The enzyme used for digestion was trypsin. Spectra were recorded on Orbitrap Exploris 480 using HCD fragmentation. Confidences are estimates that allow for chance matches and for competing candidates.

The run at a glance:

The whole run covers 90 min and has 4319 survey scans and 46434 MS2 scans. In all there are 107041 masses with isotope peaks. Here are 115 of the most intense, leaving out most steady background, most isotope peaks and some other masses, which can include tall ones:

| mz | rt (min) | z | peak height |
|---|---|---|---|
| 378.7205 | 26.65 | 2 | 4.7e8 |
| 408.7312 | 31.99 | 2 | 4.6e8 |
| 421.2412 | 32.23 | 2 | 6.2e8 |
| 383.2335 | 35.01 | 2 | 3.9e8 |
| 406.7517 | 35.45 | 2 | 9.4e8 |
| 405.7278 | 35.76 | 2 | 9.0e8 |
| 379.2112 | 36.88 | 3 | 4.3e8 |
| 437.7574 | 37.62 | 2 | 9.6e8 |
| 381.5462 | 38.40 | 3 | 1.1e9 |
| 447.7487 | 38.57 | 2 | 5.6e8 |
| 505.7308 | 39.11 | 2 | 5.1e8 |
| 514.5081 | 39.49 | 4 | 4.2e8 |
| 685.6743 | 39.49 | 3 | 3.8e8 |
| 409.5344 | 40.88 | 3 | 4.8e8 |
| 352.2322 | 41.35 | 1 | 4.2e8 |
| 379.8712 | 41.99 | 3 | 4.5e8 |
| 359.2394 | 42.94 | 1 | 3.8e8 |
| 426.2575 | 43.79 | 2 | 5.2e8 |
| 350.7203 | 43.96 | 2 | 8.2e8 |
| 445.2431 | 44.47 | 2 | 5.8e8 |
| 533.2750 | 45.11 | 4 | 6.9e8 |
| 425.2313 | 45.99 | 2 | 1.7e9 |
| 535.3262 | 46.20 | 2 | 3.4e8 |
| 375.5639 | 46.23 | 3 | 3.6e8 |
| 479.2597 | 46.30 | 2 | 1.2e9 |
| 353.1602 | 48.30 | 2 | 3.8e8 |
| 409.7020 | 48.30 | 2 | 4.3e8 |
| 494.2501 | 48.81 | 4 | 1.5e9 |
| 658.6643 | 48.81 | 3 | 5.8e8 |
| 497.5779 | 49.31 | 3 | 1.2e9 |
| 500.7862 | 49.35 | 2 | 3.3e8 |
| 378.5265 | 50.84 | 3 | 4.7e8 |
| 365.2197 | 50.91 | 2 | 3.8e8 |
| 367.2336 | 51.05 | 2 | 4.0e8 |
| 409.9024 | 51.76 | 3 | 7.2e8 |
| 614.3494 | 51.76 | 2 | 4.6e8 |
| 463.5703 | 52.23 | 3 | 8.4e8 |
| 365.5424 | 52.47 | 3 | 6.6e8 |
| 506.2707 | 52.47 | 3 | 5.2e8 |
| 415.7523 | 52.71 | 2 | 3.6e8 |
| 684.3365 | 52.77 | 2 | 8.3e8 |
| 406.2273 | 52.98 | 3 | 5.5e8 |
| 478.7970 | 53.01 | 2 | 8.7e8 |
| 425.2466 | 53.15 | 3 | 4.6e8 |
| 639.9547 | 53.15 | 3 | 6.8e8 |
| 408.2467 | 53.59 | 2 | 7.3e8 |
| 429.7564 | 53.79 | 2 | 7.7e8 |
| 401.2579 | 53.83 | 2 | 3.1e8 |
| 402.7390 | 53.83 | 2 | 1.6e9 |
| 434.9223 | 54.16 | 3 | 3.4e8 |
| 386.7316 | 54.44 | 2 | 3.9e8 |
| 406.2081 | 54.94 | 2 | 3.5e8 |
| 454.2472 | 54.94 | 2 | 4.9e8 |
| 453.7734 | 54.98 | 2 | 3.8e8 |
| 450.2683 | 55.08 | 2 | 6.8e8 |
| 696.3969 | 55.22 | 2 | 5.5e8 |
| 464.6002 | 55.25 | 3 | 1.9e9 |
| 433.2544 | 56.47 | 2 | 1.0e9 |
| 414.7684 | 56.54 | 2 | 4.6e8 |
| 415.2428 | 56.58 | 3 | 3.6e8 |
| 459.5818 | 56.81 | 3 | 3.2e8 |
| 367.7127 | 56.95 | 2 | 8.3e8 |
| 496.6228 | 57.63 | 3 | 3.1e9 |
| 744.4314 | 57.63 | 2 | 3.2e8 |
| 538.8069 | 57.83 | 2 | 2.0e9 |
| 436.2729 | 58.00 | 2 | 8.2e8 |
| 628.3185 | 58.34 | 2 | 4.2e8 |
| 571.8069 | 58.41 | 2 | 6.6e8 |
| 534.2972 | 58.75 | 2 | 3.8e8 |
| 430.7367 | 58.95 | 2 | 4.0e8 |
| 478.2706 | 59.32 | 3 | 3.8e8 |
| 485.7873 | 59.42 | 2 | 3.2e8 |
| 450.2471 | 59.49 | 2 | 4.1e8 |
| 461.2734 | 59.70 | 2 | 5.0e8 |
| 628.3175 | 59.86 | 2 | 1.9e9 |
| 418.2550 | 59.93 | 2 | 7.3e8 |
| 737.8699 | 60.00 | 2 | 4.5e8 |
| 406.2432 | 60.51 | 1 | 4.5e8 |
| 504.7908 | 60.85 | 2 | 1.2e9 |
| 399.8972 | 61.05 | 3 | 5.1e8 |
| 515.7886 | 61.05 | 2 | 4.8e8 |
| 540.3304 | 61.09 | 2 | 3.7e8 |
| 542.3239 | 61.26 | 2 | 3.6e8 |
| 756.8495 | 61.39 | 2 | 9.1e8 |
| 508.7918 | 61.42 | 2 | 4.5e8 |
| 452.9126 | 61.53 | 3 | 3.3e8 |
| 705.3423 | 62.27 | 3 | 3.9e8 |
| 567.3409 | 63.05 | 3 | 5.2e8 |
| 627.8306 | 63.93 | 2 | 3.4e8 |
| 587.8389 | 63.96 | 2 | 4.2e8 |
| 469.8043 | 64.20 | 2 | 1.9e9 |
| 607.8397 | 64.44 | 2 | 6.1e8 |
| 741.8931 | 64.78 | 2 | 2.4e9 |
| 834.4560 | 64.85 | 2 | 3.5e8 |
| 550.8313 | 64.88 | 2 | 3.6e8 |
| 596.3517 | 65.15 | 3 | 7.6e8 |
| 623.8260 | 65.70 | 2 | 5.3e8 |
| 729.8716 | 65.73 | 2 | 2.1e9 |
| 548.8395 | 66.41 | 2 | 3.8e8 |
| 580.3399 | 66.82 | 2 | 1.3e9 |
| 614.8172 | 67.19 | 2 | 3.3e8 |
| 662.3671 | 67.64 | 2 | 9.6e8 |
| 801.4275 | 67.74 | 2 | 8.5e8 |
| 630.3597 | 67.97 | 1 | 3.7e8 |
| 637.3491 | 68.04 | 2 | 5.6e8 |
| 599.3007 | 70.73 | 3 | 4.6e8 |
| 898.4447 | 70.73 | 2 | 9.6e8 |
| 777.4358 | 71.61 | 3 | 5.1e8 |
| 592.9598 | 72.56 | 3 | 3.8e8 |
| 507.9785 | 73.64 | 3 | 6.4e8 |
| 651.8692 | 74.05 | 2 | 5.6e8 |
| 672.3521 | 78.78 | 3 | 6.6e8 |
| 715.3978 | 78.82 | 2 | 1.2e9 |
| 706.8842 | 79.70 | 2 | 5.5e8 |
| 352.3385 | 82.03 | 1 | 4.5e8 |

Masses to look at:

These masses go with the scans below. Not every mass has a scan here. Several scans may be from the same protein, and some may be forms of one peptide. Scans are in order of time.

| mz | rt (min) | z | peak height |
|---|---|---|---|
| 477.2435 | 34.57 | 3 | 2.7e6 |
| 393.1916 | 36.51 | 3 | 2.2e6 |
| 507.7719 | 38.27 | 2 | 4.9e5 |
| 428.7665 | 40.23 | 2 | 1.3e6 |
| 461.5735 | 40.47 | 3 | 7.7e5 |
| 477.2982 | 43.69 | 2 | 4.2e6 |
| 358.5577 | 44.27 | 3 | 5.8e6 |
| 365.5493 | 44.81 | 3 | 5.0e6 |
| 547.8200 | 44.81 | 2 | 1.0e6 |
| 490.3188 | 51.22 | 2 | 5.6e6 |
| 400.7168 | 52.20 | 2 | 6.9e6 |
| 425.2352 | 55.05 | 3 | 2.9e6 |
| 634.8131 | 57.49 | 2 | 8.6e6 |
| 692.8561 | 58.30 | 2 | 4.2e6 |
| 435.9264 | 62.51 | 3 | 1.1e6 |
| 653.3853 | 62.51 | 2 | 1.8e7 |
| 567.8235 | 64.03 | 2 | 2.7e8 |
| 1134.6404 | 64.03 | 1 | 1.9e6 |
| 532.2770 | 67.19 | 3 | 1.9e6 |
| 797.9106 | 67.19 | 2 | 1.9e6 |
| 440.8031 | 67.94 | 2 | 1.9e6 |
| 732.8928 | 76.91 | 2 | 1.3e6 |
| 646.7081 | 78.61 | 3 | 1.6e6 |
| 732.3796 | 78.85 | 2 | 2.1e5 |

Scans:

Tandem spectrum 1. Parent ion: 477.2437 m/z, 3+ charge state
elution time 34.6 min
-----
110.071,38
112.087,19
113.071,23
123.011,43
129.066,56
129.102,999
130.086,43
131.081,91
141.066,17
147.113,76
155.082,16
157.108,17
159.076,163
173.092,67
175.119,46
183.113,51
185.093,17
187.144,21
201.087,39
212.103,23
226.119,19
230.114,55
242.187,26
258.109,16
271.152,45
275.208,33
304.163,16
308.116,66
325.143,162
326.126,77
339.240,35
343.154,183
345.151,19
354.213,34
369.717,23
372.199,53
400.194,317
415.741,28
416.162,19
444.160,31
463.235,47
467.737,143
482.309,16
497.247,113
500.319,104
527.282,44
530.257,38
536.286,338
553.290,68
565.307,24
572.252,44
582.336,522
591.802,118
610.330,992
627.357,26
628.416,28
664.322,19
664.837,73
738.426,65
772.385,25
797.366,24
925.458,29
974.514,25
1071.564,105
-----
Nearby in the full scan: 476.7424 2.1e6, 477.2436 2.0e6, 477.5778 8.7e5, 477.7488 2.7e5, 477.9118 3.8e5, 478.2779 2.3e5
Match: not identified

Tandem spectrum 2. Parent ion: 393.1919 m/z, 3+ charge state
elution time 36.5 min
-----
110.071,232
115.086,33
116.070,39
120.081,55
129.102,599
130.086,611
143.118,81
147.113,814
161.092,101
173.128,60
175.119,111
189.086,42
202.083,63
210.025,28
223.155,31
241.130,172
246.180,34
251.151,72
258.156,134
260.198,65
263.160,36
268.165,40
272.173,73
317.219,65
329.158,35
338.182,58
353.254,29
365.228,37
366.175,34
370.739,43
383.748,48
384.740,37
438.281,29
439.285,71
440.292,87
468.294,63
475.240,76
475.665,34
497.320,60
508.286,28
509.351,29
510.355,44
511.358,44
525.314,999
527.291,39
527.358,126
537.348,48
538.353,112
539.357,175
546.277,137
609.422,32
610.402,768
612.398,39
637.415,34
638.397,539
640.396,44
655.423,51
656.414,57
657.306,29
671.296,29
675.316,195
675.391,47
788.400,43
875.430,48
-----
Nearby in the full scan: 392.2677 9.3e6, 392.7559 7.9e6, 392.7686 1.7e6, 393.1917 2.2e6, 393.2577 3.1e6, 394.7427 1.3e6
Match: TSNSLEAHYR (good, 90%)
Labelled peaks:
110.071,imm(H)
161.092,a2
175.119,y1
189.086,b2
329.158,y5-H2O 2+
338.182,y2
475.240,y3
546.277,y4
657.306,y5-H2O
675.316,y5
788.400,y6
875.430,y7

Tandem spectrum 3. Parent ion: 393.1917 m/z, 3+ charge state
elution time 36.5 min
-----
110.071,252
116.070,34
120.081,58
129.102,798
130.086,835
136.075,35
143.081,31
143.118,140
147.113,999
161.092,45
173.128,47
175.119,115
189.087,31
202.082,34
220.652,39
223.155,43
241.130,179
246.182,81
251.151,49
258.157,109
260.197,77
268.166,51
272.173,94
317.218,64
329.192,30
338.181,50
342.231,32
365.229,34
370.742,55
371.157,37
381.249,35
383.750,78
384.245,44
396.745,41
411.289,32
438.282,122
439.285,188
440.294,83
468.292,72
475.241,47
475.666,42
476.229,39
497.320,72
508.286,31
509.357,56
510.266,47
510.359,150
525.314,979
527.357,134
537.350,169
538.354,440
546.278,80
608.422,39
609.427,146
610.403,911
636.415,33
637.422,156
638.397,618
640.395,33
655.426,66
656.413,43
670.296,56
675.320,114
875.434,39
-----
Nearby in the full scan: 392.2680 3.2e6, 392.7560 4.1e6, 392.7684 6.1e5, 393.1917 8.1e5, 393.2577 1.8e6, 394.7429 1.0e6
The same precursor as scan 2 and at about the same time. Recurring here: that scan's b2, y1, y2, y3, y4, y5 and y7.
Match: TSNSLEAHYR (good, 90%)
Labelled peaks:
110.071,imm(H)
136.075,imm(Y)
161.092,a2
175.119,y1
189.087,b2
338.181,y2
475.241,y3
546.278,y4
675.320,y5
875.434,y7

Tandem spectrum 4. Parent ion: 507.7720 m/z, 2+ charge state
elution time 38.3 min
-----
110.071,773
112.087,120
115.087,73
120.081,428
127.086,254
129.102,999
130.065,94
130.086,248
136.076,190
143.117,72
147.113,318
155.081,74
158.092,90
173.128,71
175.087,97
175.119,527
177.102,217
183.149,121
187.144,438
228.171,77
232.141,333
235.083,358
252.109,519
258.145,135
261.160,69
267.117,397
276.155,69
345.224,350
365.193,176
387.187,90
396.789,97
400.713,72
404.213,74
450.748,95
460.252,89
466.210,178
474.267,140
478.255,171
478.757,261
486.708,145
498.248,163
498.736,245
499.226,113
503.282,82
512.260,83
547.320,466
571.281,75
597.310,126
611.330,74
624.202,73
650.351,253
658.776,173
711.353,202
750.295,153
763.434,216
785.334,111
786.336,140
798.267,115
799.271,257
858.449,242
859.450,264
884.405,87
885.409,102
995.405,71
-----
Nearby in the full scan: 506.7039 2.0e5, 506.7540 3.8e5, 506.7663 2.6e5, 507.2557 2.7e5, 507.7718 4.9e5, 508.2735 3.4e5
Match: NHIFVQEK (firm, 99%)
Labelled peaks:
110.071,imm(H)
120.081,imm(F)
129.102,y1-H2O
130.086,y1-NH3
147.113,y1
235.083,b2-NH3
252.109,b2
258.145,y2-H2O
276.155,y2
365.193,b3
387.187,y3-NH3
404.213,y3
450.748,y7 2+
503.282,y4
512.260,b4
611.330,b5
650.351,y5
763.434,y6

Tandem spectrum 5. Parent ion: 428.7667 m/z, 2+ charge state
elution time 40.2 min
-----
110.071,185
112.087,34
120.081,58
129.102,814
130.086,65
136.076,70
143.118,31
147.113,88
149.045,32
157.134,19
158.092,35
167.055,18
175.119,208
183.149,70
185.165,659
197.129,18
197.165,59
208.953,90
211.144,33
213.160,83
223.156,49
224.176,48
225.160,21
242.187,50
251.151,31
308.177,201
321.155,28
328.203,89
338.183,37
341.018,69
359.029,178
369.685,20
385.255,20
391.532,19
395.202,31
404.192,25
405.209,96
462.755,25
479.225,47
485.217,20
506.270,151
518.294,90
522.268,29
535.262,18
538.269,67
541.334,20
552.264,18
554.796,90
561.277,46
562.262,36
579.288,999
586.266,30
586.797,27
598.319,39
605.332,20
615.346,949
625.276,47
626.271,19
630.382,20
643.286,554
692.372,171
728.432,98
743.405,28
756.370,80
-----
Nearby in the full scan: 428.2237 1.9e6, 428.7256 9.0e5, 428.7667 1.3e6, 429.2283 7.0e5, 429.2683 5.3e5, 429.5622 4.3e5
Match: no confident match

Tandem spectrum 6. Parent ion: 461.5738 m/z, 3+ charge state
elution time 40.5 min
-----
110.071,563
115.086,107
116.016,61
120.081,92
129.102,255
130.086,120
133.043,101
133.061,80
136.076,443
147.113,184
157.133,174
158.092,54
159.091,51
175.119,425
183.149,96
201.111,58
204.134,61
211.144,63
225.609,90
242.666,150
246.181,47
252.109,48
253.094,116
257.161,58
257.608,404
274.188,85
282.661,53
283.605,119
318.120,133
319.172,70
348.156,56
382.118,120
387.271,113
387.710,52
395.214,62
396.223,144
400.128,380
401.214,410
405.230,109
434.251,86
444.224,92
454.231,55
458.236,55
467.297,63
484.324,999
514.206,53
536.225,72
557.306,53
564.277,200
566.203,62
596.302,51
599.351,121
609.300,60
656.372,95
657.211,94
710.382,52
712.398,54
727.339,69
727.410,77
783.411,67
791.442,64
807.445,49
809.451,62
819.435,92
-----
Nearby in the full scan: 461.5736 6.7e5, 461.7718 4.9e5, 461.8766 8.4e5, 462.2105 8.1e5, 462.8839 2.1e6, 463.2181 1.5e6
Match: RKLEEYYPER (good, 90%)
Labelled peaks:
136.076,imm(Y)
158.092,y1-NH3
175.119,y1
201.111,y3 2+
401.214,y3
564.277,y4
656.372,b5
727.339,y5
791.442,a6
819.435,b6
Apparently also in the isolation window: HDM[Oxidation]PC[Carbamidomethyl]QDPIVR, charge 3, m/z 461.88; its peaks: b2 253.094, y2 274.188, y3 387.271, b3 400.128, y4 484.324, y5 599.351, b5 657.211, y6 727.410

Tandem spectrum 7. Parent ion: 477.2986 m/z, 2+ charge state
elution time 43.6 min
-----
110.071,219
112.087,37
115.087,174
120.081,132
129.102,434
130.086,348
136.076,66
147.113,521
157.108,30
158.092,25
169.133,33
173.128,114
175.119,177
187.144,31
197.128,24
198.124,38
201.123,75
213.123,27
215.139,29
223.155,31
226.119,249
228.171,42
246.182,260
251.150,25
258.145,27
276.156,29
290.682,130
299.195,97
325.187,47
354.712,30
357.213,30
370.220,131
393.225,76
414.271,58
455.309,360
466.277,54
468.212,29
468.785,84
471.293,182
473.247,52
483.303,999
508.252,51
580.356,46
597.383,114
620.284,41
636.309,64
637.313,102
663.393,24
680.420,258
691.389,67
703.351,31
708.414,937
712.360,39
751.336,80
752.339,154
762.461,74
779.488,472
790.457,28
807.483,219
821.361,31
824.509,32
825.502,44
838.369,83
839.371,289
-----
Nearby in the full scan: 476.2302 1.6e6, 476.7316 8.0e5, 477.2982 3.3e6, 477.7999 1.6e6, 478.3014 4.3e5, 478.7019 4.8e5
Match: RVNIPQVK (firm, 99%)
Labelled peaks:
112.087,imm(R-NH3)
129.102,y1-H2O
130.086,y1-NH3
147.113,y1
198.124,internal PQ-CO
226.119,internal PQ
228.171,y2-H2O
246.182,y2
290.682,b5 2+
325.187,internal NIP
354.712,b6 2+
357.213,y3-NH3
370.220,b3
455.309,a4
466.277,b4-NH3
468.785,parent-NH3 2+
471.293,y4
483.303,b4
580.356,b5
680.420,a6
691.389,b6-NH3
708.414,b6
779.488,a7
790.457,b7-NH3
807.483,b7
Apparently also in the isolation window: LSDQDFAR, charge 2, m/z 476.23; its peaks: y1 175.119, b2 201.123, y3 393.225, y4 508.252, y5 636.309, y6 751.336, y7 838.369

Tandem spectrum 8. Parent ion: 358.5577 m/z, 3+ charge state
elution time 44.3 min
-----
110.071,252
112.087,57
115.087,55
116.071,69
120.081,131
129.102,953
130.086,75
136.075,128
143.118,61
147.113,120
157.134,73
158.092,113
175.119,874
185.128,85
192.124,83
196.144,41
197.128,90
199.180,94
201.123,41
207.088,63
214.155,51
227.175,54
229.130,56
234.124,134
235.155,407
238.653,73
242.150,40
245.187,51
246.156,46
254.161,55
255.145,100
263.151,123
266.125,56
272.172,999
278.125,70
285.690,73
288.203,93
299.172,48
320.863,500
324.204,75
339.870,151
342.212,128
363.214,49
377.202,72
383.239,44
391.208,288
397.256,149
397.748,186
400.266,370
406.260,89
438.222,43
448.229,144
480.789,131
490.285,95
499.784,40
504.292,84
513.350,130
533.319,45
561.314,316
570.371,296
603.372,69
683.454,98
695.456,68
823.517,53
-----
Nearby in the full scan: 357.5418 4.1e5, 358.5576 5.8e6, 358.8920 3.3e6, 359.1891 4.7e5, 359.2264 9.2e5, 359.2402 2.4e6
Match: RYALGIRPK (firm, 98%)
Labelled peaks:
112.087,imm(R-NH3)
129.102,y1-H2O
130.086,y1-NH3
136.075,imm(Y)
147.113,y1
192.124,y3-NH3 2+
242.150,internal ALG
285.690,y5 2+
363.214,a3
383.239,y3-NH3
391.208,b3
400.266,y3
504.292,b4
513.350,y4
533.319,a5
561.314,b5
570.371,y5
683.454,y6

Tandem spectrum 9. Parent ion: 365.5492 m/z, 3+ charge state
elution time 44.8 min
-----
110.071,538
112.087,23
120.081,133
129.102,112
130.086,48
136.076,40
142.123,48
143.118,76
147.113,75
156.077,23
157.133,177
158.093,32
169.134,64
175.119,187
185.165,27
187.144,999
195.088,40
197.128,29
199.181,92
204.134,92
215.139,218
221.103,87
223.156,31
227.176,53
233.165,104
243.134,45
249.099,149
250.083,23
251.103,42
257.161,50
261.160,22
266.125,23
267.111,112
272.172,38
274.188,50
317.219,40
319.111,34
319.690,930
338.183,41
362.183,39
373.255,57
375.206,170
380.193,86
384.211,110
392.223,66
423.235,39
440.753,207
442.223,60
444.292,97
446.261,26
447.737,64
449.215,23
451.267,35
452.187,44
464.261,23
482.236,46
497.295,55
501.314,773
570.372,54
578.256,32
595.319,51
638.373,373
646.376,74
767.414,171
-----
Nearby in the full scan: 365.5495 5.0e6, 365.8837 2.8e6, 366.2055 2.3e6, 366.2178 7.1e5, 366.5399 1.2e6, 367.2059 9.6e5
Match: TLLEHGAVVR (firm, 99%)
Labelled peaks:
110.071,imm(H)
112.087,imm(R-NH3)
158.093,y1-NH3
175.119,y1
187.144,a2
195.088,internal HG
197.128,b2-H2O
199.181,internal LL-CO
215.139,b2
227.176,internal LL
243.134,internal LE
257.161,y2-NH3
266.125,internal HGA
274.188,y2
319.690,y6 2+
362.183,internal LEH-H2O
373.255,y3
375.206,y7-H2O 2+
380.193,internal LEH
384.211,y7 2+
440.753,y8 2+
444.292,y4
497.295,y9 2+
501.314,y5
638.373,y6
767.414,y7

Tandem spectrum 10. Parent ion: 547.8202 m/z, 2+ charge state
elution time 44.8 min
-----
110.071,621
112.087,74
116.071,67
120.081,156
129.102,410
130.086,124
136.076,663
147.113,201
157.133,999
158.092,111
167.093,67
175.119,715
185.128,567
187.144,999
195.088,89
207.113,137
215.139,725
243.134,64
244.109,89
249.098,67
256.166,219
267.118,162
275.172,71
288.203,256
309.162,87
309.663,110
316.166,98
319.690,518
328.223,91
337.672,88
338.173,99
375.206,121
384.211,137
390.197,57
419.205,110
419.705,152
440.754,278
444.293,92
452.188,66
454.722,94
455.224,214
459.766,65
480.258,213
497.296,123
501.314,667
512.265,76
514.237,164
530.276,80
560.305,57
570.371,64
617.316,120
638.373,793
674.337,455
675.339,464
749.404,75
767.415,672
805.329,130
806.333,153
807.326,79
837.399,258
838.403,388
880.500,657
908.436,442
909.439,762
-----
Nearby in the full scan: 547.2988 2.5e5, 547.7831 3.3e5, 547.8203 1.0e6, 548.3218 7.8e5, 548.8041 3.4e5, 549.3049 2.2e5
The same neutral mass as scan 9, at another charge and at about the same time. Recurring here: that scan's y4, y5, y6, y6 2+, y7, y7 2+, y8 2+ and y9 2+.
Match: TLLEHGAVVR (firm, 99%)
Labelled peaks:
110.071,imm(H)
112.087,imm(R-NH3)
158.092,y1-NH3
167.093,internal HG-CO
175.119,y1
187.144,a2
195.088,internal HG
215.139,b2
243.134,internal LE
319.690,y6 2+
328.223,b3
375.206,y7-H2O 2+
384.211,y7 2+
440.754,y8 2+
444.293,y4
497.296,y9 2+
501.314,y5
638.373,y6
749.404,y7-H2O
767.415,y7
880.500,y8

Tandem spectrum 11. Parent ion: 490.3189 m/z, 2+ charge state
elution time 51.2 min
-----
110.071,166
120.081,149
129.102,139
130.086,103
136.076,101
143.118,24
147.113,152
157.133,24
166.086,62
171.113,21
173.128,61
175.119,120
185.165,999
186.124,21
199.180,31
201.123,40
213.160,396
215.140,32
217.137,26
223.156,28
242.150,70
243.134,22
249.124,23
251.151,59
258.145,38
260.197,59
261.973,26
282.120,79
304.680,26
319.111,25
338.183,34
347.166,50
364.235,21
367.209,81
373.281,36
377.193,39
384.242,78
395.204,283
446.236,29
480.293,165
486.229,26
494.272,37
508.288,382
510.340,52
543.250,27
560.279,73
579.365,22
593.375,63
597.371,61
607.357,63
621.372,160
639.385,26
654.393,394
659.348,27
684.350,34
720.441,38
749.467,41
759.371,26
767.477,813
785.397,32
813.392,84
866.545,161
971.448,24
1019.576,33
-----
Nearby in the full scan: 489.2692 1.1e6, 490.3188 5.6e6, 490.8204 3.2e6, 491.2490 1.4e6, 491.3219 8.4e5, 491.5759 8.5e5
Match: IVIGSHILK (firm, 99%)
Labelled peaks:
110.071,imm(H)
129.102,y1-H2O
130.086,y1-NH3
143.118,internal IG-CO
147.113,y1
171.113,internal IG
185.165,a2
213.160,b2
223.156,internal HI-CO
251.151,internal HI
258.145,internal IGS
260.197,y2
282.120,internal GSH
338.183,internal SHI
364.235,internal HIL
373.281,y3
384.242,y7 2+
395.204,internal IGSH
510.340,y4
579.365,y5-H2O
597.371,y5
607.357,b6
654.393,y6
720.441,b7
749.467,y7-H2O
767.477,y7
866.545,y8
Apparently also in the isolation window: GERIPMEVNVGDR, charge 3, m/z 491.25; its peaks: y1 175.119, y3 347.166, y4 446.236, y5 560.279, y6 659.348, b6 684.350, b7 813.392

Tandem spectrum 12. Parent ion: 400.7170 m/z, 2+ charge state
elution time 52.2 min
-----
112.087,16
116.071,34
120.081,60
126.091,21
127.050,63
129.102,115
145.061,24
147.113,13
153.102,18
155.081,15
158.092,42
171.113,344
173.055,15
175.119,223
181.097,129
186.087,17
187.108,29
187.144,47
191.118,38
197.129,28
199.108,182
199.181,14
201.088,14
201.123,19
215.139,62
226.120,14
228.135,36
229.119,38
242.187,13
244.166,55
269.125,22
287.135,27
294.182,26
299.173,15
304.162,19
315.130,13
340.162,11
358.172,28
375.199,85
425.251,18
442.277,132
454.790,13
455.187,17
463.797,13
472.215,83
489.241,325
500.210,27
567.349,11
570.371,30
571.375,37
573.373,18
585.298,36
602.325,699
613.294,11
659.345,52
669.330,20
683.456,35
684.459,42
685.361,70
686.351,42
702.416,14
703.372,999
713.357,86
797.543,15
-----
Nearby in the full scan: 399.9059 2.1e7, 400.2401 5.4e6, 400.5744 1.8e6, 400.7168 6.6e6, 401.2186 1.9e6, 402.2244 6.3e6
Match: PTLNAER (firm, 99%)
Labelled peaks:
112.087,imm(R-NH3)
158.092,y1-NH3
171.113,a2
175.119,y1
181.097,b2-H2O
186.087,internal NA
187.144,internal TL-CO
197.129,internal TL-H2O
199.108,b2
201.088,internal AE
215.139,internal TL
228.135,internal LN
287.135,y2-NH3
294.182,b3-H2O
299.173,internal LNA
304.162,y2
315.130,internal NAE
358.172,y3-NH3
375.199,y3
472.215,y4-NH3
489.241,y4
585.298,y5-NH3
602.325,y5
685.361,y6-H2O
686.351,y6-NH3
703.372,y6

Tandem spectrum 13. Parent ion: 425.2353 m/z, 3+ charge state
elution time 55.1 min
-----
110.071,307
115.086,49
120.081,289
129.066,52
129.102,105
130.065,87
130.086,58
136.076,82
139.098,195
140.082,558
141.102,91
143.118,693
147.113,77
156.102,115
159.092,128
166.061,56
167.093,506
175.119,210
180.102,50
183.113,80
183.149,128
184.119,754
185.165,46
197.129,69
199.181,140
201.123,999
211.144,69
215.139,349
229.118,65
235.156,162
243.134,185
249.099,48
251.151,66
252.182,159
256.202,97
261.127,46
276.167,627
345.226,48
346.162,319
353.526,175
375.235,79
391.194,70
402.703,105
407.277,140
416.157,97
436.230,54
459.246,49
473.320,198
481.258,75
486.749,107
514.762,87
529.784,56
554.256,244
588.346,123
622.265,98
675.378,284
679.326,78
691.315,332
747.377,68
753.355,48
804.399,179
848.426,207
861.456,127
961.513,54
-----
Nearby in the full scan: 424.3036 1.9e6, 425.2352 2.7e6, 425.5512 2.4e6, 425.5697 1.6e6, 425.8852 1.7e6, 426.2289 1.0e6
Match: LGIDWEGKSIR (tentative, 45%)
Labelled peaks:
143.118,a2
159.092,imm(W)
175.119,y1
256.202,a3
375.235,y3
486.749,y8-H2O 2+
753.355,b7-H2O

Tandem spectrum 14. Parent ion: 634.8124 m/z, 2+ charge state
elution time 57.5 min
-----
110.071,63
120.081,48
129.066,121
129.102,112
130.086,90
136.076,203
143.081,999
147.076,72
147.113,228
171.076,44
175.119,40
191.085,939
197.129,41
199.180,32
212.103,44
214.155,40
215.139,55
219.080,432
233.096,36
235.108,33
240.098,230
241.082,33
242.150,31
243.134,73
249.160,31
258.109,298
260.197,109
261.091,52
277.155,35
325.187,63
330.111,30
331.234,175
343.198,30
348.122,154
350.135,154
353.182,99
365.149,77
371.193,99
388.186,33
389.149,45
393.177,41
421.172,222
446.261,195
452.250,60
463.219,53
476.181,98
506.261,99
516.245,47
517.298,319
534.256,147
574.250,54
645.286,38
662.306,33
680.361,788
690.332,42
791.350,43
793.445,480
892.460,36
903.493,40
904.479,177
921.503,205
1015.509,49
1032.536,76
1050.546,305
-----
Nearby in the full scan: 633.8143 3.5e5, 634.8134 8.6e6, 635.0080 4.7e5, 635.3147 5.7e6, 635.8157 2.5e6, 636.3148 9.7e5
Match: SMEQIYADAIK (firm, 99%)
Labelled peaks:
129.102,y1-H2O
130.086,y1-NH3
136.076,imm(Y)
147.113,y1
191.085,a2
214.155,internal QI-CO
219.080,b2
233.096,internal ME-CO
235.108,internal YA
240.098,internal EQ-H2O
242.150,internal QI
249.160,internal IY-CO
258.109,internal EQ
260.197,y2
261.091,internal ME
277.155,internal IY
330.111,b3-H2O
331.234,y3
348.122,b3
350.135,internal YAD
353.182,internal EQI-H2O
371.193,internal EQI
389.149,internal MEQ
421.172,internal YADA
446.261,y4
452.250,y8-H2O 2+
463.219,internal IYAD
476.181,b4
517.298,y5
534.256,internal EQIY
680.361,y6
793.445,y7
903.493,y8-H2O
904.479,y8-NH3
921.503,y8
1032.536,y9-H2O
1050.546,y9

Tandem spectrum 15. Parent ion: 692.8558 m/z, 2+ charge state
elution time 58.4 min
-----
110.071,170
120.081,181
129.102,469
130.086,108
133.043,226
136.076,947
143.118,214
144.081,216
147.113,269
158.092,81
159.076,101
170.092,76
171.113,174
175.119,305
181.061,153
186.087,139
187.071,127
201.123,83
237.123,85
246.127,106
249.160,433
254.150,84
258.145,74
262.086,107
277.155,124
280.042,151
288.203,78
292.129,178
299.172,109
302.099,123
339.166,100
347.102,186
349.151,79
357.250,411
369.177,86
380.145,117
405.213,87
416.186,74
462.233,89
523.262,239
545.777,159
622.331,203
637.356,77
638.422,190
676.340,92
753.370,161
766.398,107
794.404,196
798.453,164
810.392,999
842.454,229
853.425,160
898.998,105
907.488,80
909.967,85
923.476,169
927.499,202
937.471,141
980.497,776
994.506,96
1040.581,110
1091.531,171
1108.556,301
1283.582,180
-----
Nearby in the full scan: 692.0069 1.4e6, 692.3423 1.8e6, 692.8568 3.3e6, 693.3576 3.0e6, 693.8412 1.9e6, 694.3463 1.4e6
Match: LYQGIGMVANYR (firm, 99%)
Labelled peaks:
136.076,imm(Y)
143.118,internal GI-CO
158.092,y1-NH3
171.113,internal GI
175.119,y1
186.087,internal QG
249.160,a2
277.155,b2
292.129,internal YQ
299.172,internal QGI
349.151,internal YQG
405.213,b3
462.233,b4
523.262,y4
622.331,y5
753.370,y6
810.392,y7
923.476,y8
980.497,y9
1091.531,y10-NH3
1108.556,y10

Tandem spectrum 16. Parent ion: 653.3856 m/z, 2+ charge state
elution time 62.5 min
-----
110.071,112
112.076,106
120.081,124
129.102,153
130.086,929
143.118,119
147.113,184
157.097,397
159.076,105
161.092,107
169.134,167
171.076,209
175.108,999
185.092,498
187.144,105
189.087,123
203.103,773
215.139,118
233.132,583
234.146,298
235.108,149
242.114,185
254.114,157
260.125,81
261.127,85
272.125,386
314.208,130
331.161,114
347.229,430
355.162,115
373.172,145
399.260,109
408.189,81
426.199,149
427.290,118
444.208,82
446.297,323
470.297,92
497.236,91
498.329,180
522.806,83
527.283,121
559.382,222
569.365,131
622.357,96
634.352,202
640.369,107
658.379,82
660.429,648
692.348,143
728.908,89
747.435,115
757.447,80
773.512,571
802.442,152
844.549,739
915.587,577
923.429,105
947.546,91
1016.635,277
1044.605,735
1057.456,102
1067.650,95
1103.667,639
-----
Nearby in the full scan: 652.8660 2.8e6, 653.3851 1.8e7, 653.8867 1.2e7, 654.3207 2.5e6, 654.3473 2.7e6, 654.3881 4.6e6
Match: TTSTAAITLVLSK (firm, 99%)
Labelled peaks:
129.102,y1-H2O
130.086,y1-NH3
147.113,y1
161.092,internal TS-CO
171.076,internal TS-H2O
175.108,a2
185.092,b2-H2O
187.144,internal IT-CO
189.087,internal TS
203.103,b2
215.139,internal IT
234.146,y2
242.114,internal STA-H2O
260.125,internal STA
272.125,b3-H2O
314.208,internal TLV
331.161,internal STAA
347.229,y3
373.172,b4-H2O
399.260,internal AITL
427.290,internal ITLV
444.208,b5-H2O
446.297,y4
559.382,y5
660.429,y6
773.512,y7
844.549,y8
915.587,y9
1016.635,y10
1103.667,y11
Apparently also in the isolation window: M[Oxidation]IPSLISASTLR, charge 2, m/z 652.87; its peaks: b2 261.127, y6 634.352, y7 747.435, y9 947.546, y10 1044.605

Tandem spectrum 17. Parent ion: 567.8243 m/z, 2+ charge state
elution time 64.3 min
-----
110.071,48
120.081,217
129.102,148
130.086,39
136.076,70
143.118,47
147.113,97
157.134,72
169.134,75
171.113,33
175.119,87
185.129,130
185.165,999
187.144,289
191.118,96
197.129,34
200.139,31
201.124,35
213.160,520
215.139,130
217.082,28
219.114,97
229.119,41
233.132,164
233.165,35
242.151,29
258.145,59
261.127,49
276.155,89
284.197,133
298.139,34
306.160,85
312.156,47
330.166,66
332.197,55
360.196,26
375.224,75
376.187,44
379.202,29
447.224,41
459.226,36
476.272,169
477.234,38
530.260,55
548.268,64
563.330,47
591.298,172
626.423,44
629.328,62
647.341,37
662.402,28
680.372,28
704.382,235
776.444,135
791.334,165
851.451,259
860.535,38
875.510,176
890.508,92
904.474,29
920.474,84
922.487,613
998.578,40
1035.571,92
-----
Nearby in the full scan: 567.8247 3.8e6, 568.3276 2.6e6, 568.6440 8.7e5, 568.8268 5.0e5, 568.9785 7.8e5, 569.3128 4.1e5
Match: VLAFLDTVEK (firm, 99%)
Labelled peaks:
120.081,imm(F)
129.102,y1-H2O
130.086,y1-NH3
147.113,y1
157.134,internal LA-CO
185.129,internal LA
185.165,a2
191.118,internal AF-CO
201.124,internal TV
213.160,b2
217.082,internal DT
219.114,internal AF
229.119,internal LD
258.145,y2-H2O
276.155,y2
284.197,b3
312.156,internal LDT-H2O
330.166,internal LDT
332.197,internal LAF
375.224,y3
376.187,internal FLD
447.224,internal AFLD
476.272,y4
477.234,internal FLDT
591.298,y5
704.382,y6
851.451,y7
904.474,y8-H2O
922.487,y8
1035.571,y9

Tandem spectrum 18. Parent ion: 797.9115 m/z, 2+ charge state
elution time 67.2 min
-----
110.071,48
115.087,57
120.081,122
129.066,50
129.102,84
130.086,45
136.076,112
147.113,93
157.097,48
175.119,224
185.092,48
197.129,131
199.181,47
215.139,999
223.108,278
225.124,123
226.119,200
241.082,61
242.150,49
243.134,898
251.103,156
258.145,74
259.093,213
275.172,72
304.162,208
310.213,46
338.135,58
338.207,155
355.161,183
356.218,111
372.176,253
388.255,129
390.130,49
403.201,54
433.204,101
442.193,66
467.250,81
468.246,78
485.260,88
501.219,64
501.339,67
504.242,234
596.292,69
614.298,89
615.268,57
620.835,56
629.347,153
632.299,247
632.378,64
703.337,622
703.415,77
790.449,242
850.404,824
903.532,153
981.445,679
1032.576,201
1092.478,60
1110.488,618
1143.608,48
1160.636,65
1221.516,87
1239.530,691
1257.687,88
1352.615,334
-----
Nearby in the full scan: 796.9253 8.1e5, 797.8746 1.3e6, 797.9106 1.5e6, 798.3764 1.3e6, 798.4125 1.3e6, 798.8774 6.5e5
Match: SYSPQEISAMILQK (firm, 99%)
Labelled peaks:
129.102,y1-H2O
130.086,y1-NH3
136.076,imm(Y)
147.113,y1
223.108,a2
251.103,b2
258.145,y2-NH3
275.172,y2
338.135,b3
388.255,y3
501.339,y4
620.835,y11-NH3 2+
629.347,y11 2+
632.378,y5
703.415,y6
790.449,y7
903.532,y8
1032.576,y9
1143.608,y10-NH3
1160.636,y10
1257.687,y11
Apparently also in the isolation window: EIIEEMFAQAEER, charge 2, m/z 797.87; its peaks: y1 175.119, b2 243.134, y2 304.162, b3 356.218, y3 433.204, b4 485.260, y4 504.242, y5 632.299, y6 703.337, y7 850.404, y8 981.445, y9 1110.488, y10 1239.530, y11 1352.615

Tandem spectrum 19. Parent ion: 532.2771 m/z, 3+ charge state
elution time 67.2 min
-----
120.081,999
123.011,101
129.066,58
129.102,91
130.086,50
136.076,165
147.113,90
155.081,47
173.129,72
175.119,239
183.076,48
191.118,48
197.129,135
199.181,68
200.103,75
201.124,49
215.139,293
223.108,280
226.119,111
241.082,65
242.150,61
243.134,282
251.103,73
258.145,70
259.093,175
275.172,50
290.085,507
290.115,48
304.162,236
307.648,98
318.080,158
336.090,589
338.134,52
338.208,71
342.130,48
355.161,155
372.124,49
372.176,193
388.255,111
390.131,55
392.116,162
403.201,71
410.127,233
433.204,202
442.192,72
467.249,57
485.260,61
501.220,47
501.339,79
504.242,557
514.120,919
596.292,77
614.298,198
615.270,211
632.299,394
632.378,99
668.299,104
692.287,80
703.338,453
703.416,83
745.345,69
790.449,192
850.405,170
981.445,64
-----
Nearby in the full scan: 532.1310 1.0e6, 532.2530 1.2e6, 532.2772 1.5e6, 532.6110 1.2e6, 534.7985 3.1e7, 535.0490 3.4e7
The same neutral mass as scan 18, in a different charge state and at about the same time. The peaks in common include that scan's b3, y1, y2, y3, y4, y5, y6 and y7.
Match: SYSPQEISAMILQK (good, 90%)
Labelled peaks:
129.102,y1-H2O
130.086,y1-NH3
136.076,imm(Y)
147.113,y1
223.108,a2
251.103,b2
258.145,y2-NH3
275.172,y2
338.134,b3
388.255,y3
501.339,y4
632.378,y5
692.287,b6
703.416,y6
790.449,y7
Apparently also in the isolation window: EIIEEMFAQAEER, charge 3, m/z 532.25; its peaks: y1 175.119, b2 243.134, y2 304.162, y3 433.204, b4 485.260, y4 504.242, y5 632.299, y6 703.338, b6 745.345, y7 850.405, y8 981.445

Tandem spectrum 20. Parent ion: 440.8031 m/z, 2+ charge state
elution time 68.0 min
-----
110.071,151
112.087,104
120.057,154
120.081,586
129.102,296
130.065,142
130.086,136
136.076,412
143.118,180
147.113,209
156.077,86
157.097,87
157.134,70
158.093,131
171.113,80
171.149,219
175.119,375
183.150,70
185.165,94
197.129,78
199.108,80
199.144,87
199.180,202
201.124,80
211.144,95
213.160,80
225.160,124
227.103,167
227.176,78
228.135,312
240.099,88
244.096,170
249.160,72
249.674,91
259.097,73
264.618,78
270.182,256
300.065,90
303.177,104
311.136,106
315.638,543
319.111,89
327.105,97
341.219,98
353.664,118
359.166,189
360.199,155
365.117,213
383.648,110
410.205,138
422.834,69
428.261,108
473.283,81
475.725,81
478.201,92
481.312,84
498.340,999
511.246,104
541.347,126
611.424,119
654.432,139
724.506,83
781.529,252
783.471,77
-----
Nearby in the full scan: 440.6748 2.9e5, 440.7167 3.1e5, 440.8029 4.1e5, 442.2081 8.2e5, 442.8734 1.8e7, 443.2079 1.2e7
Match: VGLIPILR (firm, 99%)
Labelled peaks:
112.087,imm(R-NH3)
129.102,a2
157.097,b2
158.093,y1-NH3
175.119,y1
249.674,y4 2+
270.182,b3
481.312,y4-NH3
498.340,y4
611.424,y5
724.506,y6
781.529,y7

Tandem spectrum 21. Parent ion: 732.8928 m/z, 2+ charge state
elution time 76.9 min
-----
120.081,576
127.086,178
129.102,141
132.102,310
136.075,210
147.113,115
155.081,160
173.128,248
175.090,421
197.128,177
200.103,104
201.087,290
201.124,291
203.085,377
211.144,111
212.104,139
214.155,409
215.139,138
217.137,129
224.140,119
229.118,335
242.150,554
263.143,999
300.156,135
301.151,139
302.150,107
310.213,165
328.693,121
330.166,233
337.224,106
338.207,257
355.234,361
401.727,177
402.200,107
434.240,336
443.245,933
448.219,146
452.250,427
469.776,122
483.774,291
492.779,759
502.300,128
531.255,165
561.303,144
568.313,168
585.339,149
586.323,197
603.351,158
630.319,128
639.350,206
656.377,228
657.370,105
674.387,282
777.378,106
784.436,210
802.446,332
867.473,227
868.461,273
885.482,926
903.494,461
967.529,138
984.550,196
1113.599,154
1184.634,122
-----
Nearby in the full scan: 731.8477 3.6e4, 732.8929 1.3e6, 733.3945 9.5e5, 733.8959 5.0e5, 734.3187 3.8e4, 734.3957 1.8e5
Match: QLIFTAQTVEAMI (firm, 99%)
Labelled peaks:
120.081,imm(F)
132.102,y1
173.128,internal TV-CO
175.090,internal AM-CO
200.103,internal AQ
201.087,internal EA
201.124,internal TV
203.085,internal AM
214.155,a2
224.140,b2-H2O
229.118,internal VE
242.150,b2
263.143,y2
300.156,internal VEA
301.151,internal TAQ
330.166,internal TVE
337.224,b3-H2O
338.207,b3-NH3
355.234,b3
402.200,internal TAQT
448.219,internal FTAQ
502.300,b4
585.339,b5-H2O
586.323,b5-NH3
603.351,b5
656.377,b6-H2O
674.387,b6
784.436,b7-H2O
802.446,b7
885.482,b8-H2O
903.494,b8
984.550,b9-H2O
1113.599,b10-H2O
1184.634,b11-H2O

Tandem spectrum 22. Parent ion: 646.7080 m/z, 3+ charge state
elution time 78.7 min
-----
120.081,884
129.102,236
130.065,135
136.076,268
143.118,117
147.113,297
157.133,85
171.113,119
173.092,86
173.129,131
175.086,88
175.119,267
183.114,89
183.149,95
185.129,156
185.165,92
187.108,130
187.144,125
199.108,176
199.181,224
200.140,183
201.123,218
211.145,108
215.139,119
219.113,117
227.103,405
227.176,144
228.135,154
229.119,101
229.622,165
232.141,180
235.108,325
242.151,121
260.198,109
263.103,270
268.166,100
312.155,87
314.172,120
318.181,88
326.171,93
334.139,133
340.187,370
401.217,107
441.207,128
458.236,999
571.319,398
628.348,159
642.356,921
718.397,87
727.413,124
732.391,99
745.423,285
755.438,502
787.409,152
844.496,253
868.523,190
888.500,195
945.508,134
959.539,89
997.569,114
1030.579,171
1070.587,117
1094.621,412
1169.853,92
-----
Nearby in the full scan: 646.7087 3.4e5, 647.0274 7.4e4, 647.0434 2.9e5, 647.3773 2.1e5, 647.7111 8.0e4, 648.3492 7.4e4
Match: VGSALAFVVPEILALPEGR (firm, 98%)
Labelled peaks:
120.081,imm(F)
129.102,a2
157.133,internal AL-CO
175.119,y1
183.149,internal LP-CO
185.129,internal AL
199.108,internal PE-CO
199.181,internal IL-CO
211.145,internal LP
219.113,internal AF
227.103,internal PE
227.176,internal IL
229.622,y4 2+
232.141,y2
318.181,internal AFV
326.171,internal VPE
340.187,internal PEI
441.207,y4-NH3
458.236,y4
571.319,y5
628.348,b7-H2O
642.356,y6
727.413,b8-H2O
745.423,b8
755.438,y7
844.496,b9
868.523,y8
997.569,y9
1070.587,b11
1094.621,y10

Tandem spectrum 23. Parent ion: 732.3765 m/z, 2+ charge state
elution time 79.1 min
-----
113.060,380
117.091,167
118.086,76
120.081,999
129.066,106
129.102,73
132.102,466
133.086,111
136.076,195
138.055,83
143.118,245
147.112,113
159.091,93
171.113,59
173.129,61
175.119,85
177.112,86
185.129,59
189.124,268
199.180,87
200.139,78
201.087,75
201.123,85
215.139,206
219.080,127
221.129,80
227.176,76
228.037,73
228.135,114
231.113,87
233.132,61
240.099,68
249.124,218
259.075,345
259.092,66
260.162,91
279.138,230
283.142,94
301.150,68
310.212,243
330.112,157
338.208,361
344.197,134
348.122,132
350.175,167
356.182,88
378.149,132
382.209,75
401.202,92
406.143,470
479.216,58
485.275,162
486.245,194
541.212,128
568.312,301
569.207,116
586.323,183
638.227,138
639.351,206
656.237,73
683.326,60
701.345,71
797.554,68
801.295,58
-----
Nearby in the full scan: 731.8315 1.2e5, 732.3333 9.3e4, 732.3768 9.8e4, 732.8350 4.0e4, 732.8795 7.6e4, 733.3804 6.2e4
Match: [Gln->pyro-Glu]-QLIFTAQTVEAM[Oxidation]I (firm, 99%)
Labelled peaks:
120.081,imm(F)
132.102,y1
215.139,y2-CH4SO
279.138,y2
283.142,internal TAQ-H2O
301.150,internal TAQ
310.212,a3
330.112,internal EAM[Oxidation]-H2O
338.208,b3
348.122,internal EAM[Oxidation]
350.175,y3
401.202,internal TVEA
479.216,y4
485.275,b4
568.312,b5-H2O
586.323,b5
639.351,b6-H2O

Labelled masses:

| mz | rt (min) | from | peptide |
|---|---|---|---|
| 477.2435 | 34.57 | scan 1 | unassigned |
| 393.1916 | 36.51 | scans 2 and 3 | TSNSLEAHYR |
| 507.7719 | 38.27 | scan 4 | NHIFVQEK |
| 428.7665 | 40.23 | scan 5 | unassigned |
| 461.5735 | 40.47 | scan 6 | RKLEEYYPER |
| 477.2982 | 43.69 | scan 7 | RVNIPQVK |
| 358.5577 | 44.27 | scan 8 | RYALGIRPK |
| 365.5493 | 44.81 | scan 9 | TLLEHGAVVR |
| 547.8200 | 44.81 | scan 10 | TLLEHGAVVR |
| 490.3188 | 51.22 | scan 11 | IVIGSHILK |
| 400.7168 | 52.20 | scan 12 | PTLNAER |
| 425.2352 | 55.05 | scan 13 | LGIDWEGKSIR (only a guess) |
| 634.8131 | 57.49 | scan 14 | SMEQIYADAIK |
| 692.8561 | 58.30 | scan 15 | LYQGIGMVANYR |
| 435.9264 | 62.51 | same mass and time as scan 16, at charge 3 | TTSTAAITLVLSK |
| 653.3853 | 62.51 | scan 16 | TTSTAAITLVLSK |
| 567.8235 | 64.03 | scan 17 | VLAFLDTVEK |
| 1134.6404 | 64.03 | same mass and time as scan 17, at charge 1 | VLAFLDTVEK |
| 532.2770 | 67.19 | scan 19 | SYSPQEISAMILQK |
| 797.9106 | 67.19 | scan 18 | SYSPQEISAMILQK |
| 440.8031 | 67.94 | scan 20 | VGLIPILR |
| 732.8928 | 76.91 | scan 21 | QLIFTAQTVEAMI |
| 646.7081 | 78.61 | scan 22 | VGSALAFVVPEILALPEGR |
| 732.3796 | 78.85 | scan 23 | [Gln->pyro-Glu]-QLIFTAQTVEAM[Oxidation]I |